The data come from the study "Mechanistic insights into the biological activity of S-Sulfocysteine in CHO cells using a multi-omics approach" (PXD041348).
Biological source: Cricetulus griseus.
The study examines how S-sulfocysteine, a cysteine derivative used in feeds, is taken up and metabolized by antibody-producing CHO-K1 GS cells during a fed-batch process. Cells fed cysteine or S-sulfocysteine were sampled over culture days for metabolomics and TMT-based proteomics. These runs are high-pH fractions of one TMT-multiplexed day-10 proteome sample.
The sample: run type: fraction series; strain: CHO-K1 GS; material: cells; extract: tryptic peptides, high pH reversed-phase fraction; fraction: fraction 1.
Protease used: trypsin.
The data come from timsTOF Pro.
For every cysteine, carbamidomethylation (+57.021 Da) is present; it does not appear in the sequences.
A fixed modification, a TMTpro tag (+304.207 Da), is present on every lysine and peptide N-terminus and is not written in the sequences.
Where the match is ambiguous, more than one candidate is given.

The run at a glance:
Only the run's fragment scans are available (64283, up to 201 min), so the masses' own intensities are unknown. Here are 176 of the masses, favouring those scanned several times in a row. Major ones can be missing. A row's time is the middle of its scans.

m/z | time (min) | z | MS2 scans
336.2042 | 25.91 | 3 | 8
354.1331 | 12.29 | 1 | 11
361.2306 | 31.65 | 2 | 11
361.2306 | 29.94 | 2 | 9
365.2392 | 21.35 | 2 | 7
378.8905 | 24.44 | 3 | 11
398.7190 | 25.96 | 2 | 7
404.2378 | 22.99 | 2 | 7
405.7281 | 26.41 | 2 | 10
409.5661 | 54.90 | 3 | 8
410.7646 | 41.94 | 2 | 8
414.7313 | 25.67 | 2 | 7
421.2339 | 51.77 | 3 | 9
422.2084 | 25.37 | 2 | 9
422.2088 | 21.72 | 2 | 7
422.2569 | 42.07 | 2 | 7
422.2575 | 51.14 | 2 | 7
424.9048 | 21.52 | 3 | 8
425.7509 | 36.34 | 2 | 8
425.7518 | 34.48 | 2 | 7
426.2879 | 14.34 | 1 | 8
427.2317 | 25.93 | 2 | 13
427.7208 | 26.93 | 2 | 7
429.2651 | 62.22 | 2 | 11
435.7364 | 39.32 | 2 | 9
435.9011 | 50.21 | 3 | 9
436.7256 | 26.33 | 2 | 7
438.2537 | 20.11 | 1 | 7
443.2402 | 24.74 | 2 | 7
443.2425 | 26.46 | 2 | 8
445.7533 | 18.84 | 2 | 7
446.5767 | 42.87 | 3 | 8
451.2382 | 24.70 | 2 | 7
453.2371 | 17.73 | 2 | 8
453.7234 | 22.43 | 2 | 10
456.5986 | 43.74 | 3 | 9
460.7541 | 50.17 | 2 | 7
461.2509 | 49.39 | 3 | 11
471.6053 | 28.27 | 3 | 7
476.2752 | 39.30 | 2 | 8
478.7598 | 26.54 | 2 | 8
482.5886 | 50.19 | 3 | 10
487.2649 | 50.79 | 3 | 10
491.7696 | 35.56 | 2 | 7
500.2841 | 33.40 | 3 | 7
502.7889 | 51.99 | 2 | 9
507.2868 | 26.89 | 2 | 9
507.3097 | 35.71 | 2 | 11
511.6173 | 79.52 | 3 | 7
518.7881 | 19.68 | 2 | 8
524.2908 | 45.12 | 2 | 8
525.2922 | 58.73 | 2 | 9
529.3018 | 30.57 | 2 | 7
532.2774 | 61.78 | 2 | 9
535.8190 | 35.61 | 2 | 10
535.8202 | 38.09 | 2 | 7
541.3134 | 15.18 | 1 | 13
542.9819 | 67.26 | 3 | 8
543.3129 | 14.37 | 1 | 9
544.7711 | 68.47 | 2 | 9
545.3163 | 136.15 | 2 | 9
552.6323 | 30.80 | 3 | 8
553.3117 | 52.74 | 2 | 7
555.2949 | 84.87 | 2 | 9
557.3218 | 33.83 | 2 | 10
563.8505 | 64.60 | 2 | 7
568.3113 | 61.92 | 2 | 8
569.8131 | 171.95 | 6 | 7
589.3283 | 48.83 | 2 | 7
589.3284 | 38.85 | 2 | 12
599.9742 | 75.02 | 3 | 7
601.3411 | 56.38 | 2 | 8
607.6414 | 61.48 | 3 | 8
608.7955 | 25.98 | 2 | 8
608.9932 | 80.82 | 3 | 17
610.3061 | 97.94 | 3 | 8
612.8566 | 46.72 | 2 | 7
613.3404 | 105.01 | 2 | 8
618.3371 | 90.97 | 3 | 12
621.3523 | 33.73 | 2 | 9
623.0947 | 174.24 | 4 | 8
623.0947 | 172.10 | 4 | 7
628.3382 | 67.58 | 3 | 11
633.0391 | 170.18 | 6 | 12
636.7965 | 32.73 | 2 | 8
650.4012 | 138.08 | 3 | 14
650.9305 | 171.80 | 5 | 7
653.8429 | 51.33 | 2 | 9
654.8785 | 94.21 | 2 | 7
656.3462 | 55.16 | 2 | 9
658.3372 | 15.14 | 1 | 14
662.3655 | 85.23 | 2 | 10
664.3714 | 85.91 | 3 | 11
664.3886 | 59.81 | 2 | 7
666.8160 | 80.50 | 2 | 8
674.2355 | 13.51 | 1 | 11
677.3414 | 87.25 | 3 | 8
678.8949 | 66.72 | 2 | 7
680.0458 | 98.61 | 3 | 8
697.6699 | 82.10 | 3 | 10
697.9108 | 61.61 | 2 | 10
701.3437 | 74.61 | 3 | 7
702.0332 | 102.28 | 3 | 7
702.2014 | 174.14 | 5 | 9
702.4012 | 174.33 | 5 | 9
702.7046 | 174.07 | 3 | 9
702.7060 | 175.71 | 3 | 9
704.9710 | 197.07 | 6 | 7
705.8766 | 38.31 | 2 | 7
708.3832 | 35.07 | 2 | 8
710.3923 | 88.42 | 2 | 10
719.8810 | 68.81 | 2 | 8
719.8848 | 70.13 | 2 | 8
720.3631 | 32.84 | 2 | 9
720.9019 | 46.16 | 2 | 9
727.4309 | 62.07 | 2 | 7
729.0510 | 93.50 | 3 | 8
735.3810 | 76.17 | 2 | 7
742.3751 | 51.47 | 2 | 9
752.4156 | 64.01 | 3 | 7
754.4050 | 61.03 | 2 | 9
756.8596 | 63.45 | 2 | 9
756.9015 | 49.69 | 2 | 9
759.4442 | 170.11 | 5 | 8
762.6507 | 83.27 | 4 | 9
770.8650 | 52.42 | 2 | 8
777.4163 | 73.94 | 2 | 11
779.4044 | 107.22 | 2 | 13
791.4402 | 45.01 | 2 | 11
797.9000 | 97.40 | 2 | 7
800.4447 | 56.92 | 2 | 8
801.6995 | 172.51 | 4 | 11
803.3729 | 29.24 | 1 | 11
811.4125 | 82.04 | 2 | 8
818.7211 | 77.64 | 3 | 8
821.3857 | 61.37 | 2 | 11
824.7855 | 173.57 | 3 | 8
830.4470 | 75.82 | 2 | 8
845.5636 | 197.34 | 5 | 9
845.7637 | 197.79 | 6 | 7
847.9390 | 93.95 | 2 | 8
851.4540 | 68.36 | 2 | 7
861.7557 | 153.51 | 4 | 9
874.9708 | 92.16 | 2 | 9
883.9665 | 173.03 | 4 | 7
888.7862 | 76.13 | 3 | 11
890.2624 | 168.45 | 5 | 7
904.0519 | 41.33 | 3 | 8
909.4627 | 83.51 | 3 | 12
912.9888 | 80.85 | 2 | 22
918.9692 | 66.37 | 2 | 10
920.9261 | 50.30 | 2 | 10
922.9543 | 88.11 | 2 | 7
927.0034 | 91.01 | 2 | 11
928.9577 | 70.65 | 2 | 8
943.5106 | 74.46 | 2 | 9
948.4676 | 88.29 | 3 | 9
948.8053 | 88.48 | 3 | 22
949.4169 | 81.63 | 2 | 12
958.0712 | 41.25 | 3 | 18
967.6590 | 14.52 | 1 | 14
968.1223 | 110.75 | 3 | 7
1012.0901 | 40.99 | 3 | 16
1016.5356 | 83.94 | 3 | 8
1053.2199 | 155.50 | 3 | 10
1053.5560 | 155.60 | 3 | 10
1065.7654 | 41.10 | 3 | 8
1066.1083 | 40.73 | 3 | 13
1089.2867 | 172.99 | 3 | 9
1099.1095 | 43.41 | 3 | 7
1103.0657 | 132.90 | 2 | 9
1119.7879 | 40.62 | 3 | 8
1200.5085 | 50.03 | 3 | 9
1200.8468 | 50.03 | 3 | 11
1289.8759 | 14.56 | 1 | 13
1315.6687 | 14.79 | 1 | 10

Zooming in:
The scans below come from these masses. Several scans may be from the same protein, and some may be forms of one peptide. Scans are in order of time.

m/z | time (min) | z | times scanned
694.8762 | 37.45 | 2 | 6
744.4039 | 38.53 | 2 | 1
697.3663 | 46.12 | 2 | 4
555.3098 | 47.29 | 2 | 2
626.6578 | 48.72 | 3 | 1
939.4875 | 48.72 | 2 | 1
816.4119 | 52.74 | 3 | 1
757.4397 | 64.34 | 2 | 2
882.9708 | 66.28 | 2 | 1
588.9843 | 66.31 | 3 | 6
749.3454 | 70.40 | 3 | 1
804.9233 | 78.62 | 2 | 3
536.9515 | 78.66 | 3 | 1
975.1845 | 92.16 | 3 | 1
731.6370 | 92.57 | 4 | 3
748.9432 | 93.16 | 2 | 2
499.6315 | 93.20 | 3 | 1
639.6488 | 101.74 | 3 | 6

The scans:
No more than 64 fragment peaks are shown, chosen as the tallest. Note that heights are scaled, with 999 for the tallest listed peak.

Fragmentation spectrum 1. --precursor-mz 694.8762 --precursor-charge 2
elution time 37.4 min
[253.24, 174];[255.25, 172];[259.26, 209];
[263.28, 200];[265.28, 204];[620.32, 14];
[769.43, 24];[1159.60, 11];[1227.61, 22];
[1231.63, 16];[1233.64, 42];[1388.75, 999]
What it could be:
1) AEDGSSSK	60%
2) something else	40%
Annotation: 620.32 b3; 769.43 y5; 1388.75 precursor

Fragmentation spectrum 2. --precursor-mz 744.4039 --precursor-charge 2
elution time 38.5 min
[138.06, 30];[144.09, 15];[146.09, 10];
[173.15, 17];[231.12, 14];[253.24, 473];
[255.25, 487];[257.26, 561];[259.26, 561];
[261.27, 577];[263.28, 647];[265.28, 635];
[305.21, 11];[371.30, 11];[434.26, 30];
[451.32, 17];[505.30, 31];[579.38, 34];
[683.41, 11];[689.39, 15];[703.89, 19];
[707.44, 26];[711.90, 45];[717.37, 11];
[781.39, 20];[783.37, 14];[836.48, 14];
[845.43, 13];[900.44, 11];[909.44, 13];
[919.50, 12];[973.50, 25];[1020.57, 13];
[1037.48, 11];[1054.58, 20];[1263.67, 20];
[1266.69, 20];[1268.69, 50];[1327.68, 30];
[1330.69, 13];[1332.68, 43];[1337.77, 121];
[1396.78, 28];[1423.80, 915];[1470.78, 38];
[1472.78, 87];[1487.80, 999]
What it could be:
1) EAM[Oxidation]EQQK	85%
2) something else	15%
Annotation: 305.21 whole tag; 434.26 b1; 451.32 y1; 505.30 b2; 579.38 y2; 707.44 y3; 781.39 b4; 836.48 y4; 845.43 b5-CH4SO; 909.44 b5; 1037.48 b6; 1487.80 precursor

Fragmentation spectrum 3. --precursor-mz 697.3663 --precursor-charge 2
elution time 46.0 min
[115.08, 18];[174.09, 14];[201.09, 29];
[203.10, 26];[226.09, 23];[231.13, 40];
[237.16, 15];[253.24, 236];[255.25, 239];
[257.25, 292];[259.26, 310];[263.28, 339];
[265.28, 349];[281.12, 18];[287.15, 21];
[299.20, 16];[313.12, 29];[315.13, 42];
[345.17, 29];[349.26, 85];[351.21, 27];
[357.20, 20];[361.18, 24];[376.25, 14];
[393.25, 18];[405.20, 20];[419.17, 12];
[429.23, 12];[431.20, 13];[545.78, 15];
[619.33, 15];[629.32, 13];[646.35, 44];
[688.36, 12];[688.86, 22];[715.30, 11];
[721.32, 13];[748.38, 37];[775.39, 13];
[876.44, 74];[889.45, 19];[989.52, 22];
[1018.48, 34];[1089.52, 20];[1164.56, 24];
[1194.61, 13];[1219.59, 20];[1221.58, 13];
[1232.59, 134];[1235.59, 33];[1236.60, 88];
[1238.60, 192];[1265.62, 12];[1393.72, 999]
What it could be:
1) AENEQLTER	90%
Annotation: 376.25 b1; 405.20 y3; 619.33 b3; 629.32 y5-NH3; 646.35 y5; 688.36 precursor-H2O²⁺; 688.86 precursor-NH3²⁺; 748.38 b4; 775.39 y6; 876.44 b5; 889.45 y7; 989.52 b6; 1018.48 y8; 1393.72 precursor

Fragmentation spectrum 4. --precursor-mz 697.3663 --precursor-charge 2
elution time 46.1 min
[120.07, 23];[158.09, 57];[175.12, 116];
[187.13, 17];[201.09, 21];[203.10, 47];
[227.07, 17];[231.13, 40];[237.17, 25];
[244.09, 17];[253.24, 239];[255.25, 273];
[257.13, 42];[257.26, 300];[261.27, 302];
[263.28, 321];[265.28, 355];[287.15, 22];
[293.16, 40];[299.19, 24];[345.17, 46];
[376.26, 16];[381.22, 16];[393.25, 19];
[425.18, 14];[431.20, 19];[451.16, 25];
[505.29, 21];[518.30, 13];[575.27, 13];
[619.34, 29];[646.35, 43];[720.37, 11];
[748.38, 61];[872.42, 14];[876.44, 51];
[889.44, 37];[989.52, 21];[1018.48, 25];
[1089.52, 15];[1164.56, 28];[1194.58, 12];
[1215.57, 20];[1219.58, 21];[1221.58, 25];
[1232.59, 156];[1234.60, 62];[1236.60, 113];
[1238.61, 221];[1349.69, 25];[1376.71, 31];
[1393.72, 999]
Same precursor as scan 3 and at about the same time. Recurring here: scan 3's b1, b3, b4, b5, b6, y5, y7 and y8.
What it could be:
1) AENEQLTER	90%
Annotation: 158.09 y1-NH3; 175.12 y1; 376.26 b1; 505.29 b2; 518.30 y4; 619.34 b3; 646.35 y5; 748.38 b4; 872.42 y7-NH3; 876.44 b5; 889.44 y7; 989.52 b6; 1018.48 y8; 1393.72 precursor

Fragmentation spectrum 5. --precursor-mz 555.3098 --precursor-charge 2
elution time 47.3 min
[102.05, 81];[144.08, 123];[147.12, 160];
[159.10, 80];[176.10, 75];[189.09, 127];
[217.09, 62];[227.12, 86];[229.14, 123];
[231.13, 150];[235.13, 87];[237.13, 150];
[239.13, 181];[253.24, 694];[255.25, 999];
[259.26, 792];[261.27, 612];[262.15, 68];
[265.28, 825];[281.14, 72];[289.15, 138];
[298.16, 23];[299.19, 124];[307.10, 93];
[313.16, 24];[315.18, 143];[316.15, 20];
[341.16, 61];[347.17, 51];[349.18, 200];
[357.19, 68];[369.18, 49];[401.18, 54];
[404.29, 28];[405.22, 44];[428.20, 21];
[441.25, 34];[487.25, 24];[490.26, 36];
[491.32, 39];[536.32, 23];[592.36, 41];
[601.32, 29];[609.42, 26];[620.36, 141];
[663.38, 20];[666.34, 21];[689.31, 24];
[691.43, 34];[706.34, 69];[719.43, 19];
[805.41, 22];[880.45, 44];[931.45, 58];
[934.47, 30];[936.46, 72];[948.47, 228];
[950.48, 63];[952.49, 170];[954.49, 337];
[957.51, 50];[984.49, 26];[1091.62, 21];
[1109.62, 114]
What it could be:
1) VSEVESR	90%
Annotation: 262.15 y2; 404.29 b1; 490.26 y4; 491.32 b2; 592.36 a3; 620.36 b3; 689.31 y6-NH3; 691.43 a4; 706.34 y6; 719.43 b4; 1109.62 precursor

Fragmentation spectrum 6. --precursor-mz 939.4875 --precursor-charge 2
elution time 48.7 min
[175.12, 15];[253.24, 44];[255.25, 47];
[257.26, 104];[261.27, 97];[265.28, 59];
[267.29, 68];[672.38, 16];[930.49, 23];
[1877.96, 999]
What it could be:
1) TQASQAEADQQQIR	60%
2) something else	40%
Annotation: 175.12 y1; 672.38 y5; 930.49 precursor-H2O²⁺; 1877.96 precursor

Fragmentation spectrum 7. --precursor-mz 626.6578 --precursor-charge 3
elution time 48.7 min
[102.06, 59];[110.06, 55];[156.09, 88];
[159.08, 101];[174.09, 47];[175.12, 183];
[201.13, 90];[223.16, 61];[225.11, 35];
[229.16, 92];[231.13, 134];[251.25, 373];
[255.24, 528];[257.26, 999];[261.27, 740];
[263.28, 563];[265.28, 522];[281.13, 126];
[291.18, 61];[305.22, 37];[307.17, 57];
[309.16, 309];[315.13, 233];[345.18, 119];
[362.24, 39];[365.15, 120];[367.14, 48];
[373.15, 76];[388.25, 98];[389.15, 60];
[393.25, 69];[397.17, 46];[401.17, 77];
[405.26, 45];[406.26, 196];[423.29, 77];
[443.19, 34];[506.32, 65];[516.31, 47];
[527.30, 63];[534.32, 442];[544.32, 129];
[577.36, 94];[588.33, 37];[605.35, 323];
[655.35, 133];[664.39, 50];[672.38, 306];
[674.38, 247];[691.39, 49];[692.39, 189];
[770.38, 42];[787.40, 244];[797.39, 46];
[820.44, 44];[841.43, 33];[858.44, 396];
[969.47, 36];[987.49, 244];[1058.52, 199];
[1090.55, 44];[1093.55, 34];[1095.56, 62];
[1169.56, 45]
What it could be:
1) TQASQAEADQQQIR	99%
Annotation: 175.12 y1; 305.22 whole tag; 315.13 internal-ADQ; 406.26 b1; 443.19 internal-ADQQ; 506.32 a2; 516.31 b2-H2O; 527.30 y4-NH3; 534.32 b2; 544.32 y4; 577.36 a3; 588.33 b3-NH3; 605.35 b3; 655.35 y5-NH3; 664.39 a4; 672.38 y5; 674.38 b4-H2O; 692.39 b4; 770.38 y6-NH3; 787.40 y6; 820.44 b5; 858.44 y7; 969.47 y8-H2O; 987.49 y8; 1058.52 y9; 1169.56 y10-NH3

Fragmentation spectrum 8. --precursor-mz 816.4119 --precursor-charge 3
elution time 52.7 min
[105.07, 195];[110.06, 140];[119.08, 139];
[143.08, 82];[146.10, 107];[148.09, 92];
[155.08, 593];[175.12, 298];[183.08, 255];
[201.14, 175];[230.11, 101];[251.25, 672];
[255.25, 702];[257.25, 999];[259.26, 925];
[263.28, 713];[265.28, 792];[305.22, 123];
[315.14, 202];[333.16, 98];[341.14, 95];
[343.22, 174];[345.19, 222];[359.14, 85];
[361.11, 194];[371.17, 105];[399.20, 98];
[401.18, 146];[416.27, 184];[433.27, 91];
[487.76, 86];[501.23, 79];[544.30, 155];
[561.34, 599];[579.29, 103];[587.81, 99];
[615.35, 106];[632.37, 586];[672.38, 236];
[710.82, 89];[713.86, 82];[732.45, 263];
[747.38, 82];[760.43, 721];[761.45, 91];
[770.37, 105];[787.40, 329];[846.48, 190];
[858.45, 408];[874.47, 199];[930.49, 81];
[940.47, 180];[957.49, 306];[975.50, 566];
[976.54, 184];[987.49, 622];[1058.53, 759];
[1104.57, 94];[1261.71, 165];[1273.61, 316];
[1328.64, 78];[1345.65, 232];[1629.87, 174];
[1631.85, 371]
Against scan 7, this peptide measures about 569.26 Da heavier. Recurring here: scan 7's y1, y5, y6, y7, y8 and y9.
What it could be:
1) AGQAQNTQASQAEADQQQIR	99%
Annotation: 175.12 y1; 305.22 whole tag; 416.27 y3; 433.27 b2; 544.30 b3-NH3; 561.34 b3; 615.35 b4-NH3; 632.37 b4; 672.38 y5; 760.43 b5; 770.37 y6-NH3; 787.40 y6; 846.48 a6; 858.45 y7; 874.47 b6; 987.49 y8; 1058.53 y9; 1273.61 y11

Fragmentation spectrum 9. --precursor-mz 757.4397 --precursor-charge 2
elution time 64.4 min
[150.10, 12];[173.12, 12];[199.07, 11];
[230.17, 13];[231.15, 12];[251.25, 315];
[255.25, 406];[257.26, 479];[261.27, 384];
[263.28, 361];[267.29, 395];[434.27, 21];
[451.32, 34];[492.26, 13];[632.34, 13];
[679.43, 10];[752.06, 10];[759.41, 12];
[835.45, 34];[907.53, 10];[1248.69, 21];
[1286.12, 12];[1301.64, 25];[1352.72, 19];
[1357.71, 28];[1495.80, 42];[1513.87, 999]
What it could be:
1) QSSEVEVK	45%
2) something else	55%
Annotation: 451.32 y1; 679.43 y3; 835.45 b5; 907.53 y5; 1513.87 precursor

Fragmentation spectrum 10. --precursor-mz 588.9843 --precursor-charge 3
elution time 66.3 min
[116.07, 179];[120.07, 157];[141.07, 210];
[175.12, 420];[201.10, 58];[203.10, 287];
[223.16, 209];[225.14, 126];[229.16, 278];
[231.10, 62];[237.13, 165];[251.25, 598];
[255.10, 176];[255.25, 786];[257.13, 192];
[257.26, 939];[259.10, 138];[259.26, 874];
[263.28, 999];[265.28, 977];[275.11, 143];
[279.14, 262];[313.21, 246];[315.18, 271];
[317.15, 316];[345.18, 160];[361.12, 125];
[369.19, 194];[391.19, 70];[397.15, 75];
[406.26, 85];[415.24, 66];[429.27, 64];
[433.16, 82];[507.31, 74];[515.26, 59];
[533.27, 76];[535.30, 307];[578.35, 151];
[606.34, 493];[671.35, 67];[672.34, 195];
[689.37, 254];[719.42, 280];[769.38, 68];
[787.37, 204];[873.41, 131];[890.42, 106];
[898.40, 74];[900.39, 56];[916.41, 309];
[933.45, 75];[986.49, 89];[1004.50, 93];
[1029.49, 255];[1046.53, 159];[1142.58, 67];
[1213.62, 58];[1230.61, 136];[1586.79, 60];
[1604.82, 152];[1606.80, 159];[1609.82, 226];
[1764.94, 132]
What it could be:
1) TEAILEDEQTRR	99%
Annotation: 175.12 y1; 406.26 b1; 415.24 y3-NH3; 507.31 a2; 515.26 y8-NH3²⁺; 535.30 b2; 578.35 a3; 606.34 b3; 671.35 y5-H2O; 672.34 y5-NH3; 689.37 y5; 719.42 b4; 787.37 y6-NH3; 916.41 y7-NH3; 933.45 y7; 1029.49 y8-NH3; 1046.53 y8; 1142.58 y9-NH3; 1213.62 y10-NH3; 1764.94 precursor

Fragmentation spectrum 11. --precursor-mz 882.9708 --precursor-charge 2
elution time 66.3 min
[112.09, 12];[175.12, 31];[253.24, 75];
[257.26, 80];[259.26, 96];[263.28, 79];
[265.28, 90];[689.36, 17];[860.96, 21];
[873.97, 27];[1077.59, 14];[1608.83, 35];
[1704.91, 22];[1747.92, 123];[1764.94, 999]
What it could be:
1) TEAILEDEQTRR	60%
2) something else	40%
Annotation: 112.09 imm. R-NH3; 175.12 y1; 689.36 y5; 873.97 precursor-H2O²⁺; 1764.94 precursor

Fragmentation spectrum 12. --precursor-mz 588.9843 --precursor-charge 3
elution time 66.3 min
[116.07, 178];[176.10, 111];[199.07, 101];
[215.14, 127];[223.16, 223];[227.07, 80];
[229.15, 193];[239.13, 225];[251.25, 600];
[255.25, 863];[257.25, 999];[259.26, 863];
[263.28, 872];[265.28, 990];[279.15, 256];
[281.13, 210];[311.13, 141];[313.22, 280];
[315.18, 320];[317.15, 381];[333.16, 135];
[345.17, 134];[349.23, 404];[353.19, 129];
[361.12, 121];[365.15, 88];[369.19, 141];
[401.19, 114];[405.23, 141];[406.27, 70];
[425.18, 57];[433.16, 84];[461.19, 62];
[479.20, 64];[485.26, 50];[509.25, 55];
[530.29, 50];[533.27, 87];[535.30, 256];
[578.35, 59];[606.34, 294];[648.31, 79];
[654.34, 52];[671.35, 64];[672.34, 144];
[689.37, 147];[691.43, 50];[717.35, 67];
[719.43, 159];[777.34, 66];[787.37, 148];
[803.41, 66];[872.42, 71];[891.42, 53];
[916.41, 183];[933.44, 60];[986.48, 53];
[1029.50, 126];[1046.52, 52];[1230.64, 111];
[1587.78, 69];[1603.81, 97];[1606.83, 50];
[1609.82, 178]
Same precursor as scan 10 and at about the same time. The peaks in common include scan 10's b1, b2, b3, b4, y5, y7 and y8.
What it could be:
1) TEAILEDEQTRR	90%
Annotation: 406.27 b1; 535.30 b2; 578.35 a3; 606.34 b3; 672.34 y5-NH3; 689.37 y5; 691.43 a4; 719.43 b4; 787.37 y6-NH3; 916.41 y7-NH3; 933.44 y7; 1029.50 y8-NH3; 1046.52 y8; 1230.64 y10

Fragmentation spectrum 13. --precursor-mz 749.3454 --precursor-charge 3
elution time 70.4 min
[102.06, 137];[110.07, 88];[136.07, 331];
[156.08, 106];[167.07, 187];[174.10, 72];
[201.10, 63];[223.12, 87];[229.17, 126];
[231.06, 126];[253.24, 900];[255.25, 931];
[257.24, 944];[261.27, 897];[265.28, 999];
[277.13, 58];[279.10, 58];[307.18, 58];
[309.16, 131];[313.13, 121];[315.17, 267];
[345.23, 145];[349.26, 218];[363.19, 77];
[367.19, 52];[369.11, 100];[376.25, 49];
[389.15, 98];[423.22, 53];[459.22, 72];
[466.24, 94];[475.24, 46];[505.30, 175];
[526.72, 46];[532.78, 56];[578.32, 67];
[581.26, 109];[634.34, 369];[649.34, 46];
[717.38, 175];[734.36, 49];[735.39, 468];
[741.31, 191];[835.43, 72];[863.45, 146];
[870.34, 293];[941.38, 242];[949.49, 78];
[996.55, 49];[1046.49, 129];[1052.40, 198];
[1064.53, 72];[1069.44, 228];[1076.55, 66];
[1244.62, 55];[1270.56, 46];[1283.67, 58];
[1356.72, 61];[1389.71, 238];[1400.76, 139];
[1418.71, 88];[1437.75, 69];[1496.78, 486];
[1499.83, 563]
What it could be:
1) AEETQNSLQAECDQYR	99%
Annotation: 136.07 imm. Y; 315.17 internal-NSL; 376.25 b1; 466.24 y3; 505.30 b2; 526.72 y8-NH3²⁺; 581.26 y4; 634.34 b3; 717.38 b4-H2O; 735.39 b4; 741.31 y5; 863.45 b5; 870.34 y6; 941.38 y7; 1046.49 b7-H2O; 1052.40 y8-NH3; 1064.53 b7; 1069.44 y8

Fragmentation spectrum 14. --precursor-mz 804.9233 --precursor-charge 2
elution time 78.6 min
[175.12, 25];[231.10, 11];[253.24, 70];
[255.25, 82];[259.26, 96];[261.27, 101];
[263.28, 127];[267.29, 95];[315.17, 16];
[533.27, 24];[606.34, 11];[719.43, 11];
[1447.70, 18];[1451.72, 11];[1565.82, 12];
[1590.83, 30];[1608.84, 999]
Relative to scan 10, the neutral mass is about 156.10 Da lighter. The peaks in common include scan 10's b3, b4 and y1. Shifted by that mass: scan 10's y5 to 533.27 (y4 here).
What it could be:
1) TEAILEDEQTR	90%
Annotation: 175.12 y1; 533.27 y4; 606.34 b3; 719.43 b4; 1608.84 precursor

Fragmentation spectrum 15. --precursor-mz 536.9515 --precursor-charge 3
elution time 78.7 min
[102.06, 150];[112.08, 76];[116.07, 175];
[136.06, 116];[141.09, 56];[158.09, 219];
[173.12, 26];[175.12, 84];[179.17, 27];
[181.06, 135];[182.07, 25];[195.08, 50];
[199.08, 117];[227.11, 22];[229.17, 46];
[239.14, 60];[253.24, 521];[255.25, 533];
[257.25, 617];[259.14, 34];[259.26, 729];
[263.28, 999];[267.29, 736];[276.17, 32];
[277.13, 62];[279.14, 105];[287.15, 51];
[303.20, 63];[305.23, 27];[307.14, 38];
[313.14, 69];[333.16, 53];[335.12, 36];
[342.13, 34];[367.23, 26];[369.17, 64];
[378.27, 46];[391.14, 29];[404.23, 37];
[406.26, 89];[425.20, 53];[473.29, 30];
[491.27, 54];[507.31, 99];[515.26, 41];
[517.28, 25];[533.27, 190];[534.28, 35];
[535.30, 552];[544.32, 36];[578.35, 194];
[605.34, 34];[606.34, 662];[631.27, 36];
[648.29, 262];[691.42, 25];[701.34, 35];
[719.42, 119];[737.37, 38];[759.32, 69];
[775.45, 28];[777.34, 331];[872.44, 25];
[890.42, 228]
The same neutral mass as scan 14, at another charge and at about the same time. Shared peaks include that scan's b3, b4 and y4.
What it could be:
1) TEAILEDEQTR	99%
Annotation: 158.09 y1-NH3; 259.14 y2-NH3; 276.17 y2; 378.27 a1; 404.23 y3; 406.26 b1; 507.31 a2; 515.26 y4-H2O; 533.27 y4; 535.30 b2; 578.35 a3; 606.34 b3; 631.27 y5-NH3; 648.29 y5; 719.42 b4; 759.32 y6-H2O; 777.34 y6; 890.42 y7

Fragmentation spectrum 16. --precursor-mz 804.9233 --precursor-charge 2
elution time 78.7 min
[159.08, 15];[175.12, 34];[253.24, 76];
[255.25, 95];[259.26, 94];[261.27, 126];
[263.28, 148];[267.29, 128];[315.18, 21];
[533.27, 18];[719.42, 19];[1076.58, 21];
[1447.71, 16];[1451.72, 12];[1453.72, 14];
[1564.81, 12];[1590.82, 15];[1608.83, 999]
The same precursor as scan 14 and at about the same time. Recurring here: that scan's b4, y1 and y4.
What it could be:
1) TEAILEDEQTR	90%
Annotation: 175.12 y1; 533.27 y4; 719.42 b4; 1076.58 b7; 1608.83 precursor

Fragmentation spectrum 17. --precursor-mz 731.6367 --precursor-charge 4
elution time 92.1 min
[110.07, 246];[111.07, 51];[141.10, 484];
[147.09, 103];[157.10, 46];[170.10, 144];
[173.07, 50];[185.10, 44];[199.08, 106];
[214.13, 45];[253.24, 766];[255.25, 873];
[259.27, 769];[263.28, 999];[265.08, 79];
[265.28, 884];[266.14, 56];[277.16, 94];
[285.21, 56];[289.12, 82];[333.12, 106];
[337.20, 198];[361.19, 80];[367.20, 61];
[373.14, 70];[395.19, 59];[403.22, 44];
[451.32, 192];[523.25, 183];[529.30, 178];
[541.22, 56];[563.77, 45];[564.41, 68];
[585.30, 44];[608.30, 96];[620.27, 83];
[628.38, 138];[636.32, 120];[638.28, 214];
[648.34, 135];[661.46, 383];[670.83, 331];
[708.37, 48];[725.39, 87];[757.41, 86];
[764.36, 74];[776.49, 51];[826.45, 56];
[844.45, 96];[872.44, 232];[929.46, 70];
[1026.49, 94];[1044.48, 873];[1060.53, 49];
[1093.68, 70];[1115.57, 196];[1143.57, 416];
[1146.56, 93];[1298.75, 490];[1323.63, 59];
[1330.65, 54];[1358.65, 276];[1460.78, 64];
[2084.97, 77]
What it could be:
1) SHVEDGDVAGSPAVPPAEQDPIK	99%
Annotation: 110.07 imm. H; 373.14 internal-EQD; 395.19 internal-PPAE; 451.32 y1; 523.25 internal-PPAEQ; 529.30 b2; 564.41 y2; 628.38 b3; 636.32 b10²⁺; 638.28 internal-PPAEQD; 661.46 y3; 670.83 b11-H2O²⁺; 757.41 b4; 776.49 y4; 844.45 a5; 872.44 b5; 929.46 b6; 1026.49 b7-H2O; 1044.48 b7; 1115.57 a8; 1143.57 b8; 1298.75 y9; 1330.65 a11; 1358.65 b11

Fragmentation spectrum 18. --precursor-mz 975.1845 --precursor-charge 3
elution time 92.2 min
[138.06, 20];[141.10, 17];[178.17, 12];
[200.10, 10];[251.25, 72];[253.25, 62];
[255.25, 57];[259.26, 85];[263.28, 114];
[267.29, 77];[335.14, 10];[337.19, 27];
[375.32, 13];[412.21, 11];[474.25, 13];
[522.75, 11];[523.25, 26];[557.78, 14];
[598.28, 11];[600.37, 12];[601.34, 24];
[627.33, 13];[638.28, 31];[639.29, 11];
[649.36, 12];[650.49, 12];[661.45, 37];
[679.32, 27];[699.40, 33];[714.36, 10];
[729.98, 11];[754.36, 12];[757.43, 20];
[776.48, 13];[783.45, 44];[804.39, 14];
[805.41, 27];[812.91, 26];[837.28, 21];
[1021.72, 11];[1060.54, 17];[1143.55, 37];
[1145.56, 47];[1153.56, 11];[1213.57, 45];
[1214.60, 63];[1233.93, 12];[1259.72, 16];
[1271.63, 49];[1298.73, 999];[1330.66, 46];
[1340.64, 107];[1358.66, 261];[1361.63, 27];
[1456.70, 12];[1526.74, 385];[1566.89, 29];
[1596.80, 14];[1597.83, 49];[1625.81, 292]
The same neutral mass as scan 17, in a different charge state and at about the same time. The peaks in common include scan 17's b4, b8, b11, y3, y4 and y9.
What it could be:
1) SHVEDGDVAGSPAVPPAEQDPIK	99%
Annotation: 522.75 b7²⁺; 523.25 internal-PPAEQ; 600.37 a3; 601.34 y8²⁺; 638.28 internal-PPAEQD; 661.45 y3; 699.40 y10²⁺; 757.43 b4; 776.48 y4; 783.45 y12²⁺; 804.39 b14-H2O²⁺; 1143.55 b8; 1214.60 b9; 1271.63 b10; 1298.73 y9; 1330.66 a11; 1340.64 b11-H2O; 1358.66 b11; 1526.74 b13; 1597.83 a14; 1625.81 b14

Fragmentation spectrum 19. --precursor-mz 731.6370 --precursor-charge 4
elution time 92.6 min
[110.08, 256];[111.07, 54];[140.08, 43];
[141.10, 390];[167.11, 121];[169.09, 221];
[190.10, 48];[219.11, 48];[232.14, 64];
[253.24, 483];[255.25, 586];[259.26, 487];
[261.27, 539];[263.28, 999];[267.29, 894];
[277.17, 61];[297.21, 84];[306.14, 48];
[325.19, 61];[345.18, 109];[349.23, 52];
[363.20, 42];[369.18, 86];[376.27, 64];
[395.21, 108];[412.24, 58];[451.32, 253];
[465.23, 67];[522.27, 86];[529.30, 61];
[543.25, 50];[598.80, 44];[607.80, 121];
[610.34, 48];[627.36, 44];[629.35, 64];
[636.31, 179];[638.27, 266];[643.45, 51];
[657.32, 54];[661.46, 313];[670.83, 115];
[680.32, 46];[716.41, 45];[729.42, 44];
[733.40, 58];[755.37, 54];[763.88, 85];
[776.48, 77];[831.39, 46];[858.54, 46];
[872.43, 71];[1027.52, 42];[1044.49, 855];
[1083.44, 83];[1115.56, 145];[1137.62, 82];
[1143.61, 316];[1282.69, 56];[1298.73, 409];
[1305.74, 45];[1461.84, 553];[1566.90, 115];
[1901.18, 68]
Same precursor as scan 17 and at about the same time. Recurring here: that scan's b2, b5, b7, b10²⁺, y1, y3, y4 and y9.
What it could be:
1) SHVEDGDVAGSPAVPPAEQDPIK	99%
Annotation: 451.32 y1; 465.23 b6²⁺; 529.30 b2; 598.80 b9-H2O²⁺; 607.80 b9²⁺; 636.31 b10²⁺; 638.27 internal-PPAEQD; 643.45 y3-H2O; 661.46 y3; 670.83 b11-H2O²⁺; 763.88 b13²⁺; 776.48 y4; 872.43 b5; 1044.49 b7; 1298.73 y9

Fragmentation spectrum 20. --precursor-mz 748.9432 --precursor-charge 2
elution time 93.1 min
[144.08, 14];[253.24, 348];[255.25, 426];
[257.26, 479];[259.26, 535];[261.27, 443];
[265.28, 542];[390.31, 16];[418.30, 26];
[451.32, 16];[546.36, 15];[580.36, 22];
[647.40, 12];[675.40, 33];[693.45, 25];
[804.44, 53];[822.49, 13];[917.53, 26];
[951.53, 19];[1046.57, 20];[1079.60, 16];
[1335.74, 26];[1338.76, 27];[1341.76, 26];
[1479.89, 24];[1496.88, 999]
What it could be:
1) LQEELEK	85%
2) something else	15%
Annotation: 390.31 a1; 418.30 b1; 451.32 y1; 546.36 b2; 580.36 y2; 647.40 a3; 675.40 b3; 693.45 y3; 804.44 b4; 822.49 y4; 917.53 b5; 951.53 y5; 1046.57 b6; 1079.60 y6; 1496.88 precursor

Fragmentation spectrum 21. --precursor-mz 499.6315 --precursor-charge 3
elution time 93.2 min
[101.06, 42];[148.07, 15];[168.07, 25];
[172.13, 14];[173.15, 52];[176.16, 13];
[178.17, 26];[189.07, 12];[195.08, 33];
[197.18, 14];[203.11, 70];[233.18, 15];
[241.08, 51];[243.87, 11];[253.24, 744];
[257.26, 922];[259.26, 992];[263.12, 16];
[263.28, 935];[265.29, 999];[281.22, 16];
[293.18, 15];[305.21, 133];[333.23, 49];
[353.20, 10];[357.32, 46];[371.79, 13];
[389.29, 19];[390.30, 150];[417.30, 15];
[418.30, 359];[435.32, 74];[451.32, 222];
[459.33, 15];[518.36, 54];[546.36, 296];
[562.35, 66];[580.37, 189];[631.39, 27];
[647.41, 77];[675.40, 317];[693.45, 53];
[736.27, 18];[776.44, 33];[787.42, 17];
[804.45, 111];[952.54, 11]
Same neutral mass as scan 20, in a different charge state and at about the same time. The peaks in common include that scan's b1, b2, b3, b4, y1, y2 and y3.
What it could be:
1) LQEELEK	95%
Annotation: 305.21 whole tag; 390.30 a1; 418.30 b1; 451.32 y1; 518.36 a2; 546.36 b2; 562.35 y2-H2O; 580.37 y2; 647.41 a3; 675.40 b3; 693.45 y3; 776.44 a4; 787.42 b4-NH3; 804.45 b4

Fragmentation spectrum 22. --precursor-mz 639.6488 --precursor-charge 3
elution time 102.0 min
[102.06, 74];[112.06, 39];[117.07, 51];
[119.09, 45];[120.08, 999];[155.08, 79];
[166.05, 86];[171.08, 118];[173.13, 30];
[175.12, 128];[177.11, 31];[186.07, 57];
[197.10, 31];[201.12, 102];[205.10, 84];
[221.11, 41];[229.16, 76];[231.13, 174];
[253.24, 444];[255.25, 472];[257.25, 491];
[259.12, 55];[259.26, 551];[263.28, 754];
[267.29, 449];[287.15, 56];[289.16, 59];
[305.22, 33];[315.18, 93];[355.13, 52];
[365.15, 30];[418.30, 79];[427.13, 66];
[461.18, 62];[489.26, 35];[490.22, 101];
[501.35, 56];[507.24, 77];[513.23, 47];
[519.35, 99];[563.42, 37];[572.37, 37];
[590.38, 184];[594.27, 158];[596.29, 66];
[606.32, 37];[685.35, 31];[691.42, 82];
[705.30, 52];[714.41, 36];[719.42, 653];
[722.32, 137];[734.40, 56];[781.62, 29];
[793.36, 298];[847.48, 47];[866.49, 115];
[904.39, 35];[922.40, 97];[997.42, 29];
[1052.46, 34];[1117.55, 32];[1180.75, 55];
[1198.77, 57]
What it could be:
1) LTAEFEEAQSTACR	99%
Annotation: 102.06 imm. E; 120.08 imm. F; 175.12 y1; 418.30 b1; 507.24 y4; 519.35 b2; 572.37 b3-H2O; 590.38 b3; 594.27 y5; 705.30 y6-NH3; 719.42 b4; 722.32 y6; 793.36 y7; 866.49 b5; 904.39 y8-H2O; 922.40 y8

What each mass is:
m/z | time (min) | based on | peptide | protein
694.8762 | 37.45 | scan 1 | AEDGSSSK (uncertain) | Rrbp1, if the peptide is right
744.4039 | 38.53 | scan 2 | EAM[Oxidation]EQQK | Rrbp1
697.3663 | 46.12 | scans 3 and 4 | AENEQLTER | Rrbp1
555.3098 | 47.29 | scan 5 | VSEVESR | Xpo4
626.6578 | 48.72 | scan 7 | TQASQAEADQQQIR | Rrbp1
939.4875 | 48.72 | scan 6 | TQASQAEADQQQIR (uncertain) | Rrbp1, if the peptide is right
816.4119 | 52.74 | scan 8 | AGQAQNTQASQAEADQQQIR | Rrbp1
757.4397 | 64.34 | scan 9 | QSSEVEVK (only a guess) | Rrbp1, if the peptide is right
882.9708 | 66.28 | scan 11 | TEAILEDEQTRR (uncertain) | Rrbp1, if the peptide is right
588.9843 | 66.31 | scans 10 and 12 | TEAILEDEQTRR | Rrbp1
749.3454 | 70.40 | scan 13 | AEETQNSLQAECDQYR | Rrbp1
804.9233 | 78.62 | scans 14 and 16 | TEAILEDEQTR | Rrbp1
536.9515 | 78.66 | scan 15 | TEAILEDEQTR | Rrbp1
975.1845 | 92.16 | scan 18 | SHVEDGDVAGSPAVPPAEQDPIK | Rrbp1
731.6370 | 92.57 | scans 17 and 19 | SHVEDGDVAGSPAVPPAEQDPIK | Rrbp1
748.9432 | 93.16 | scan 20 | LQEELEK | Rrbp1
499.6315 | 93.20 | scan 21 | LQEELEK | Rrbp1
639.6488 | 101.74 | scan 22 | LTAEFEEAQSTACR | Rrbp1

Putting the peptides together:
- Scans 2, 3, 4, 7, 8, 10, 12, 13, 14, 15, 16, 17, 18, 19, 20, 21 and 22: 10 peptides of Ribosome-binding protein 1 (Rrbp1, A0A9J7G634). These scans cover residues 1070-1078, 1088-1107, 1127-1133, 1236-1251, 1382-1404, 1412-1423 and 1426-1446 of its 1526 residues. Scans 1, 6, 9 and 11 may belong here too.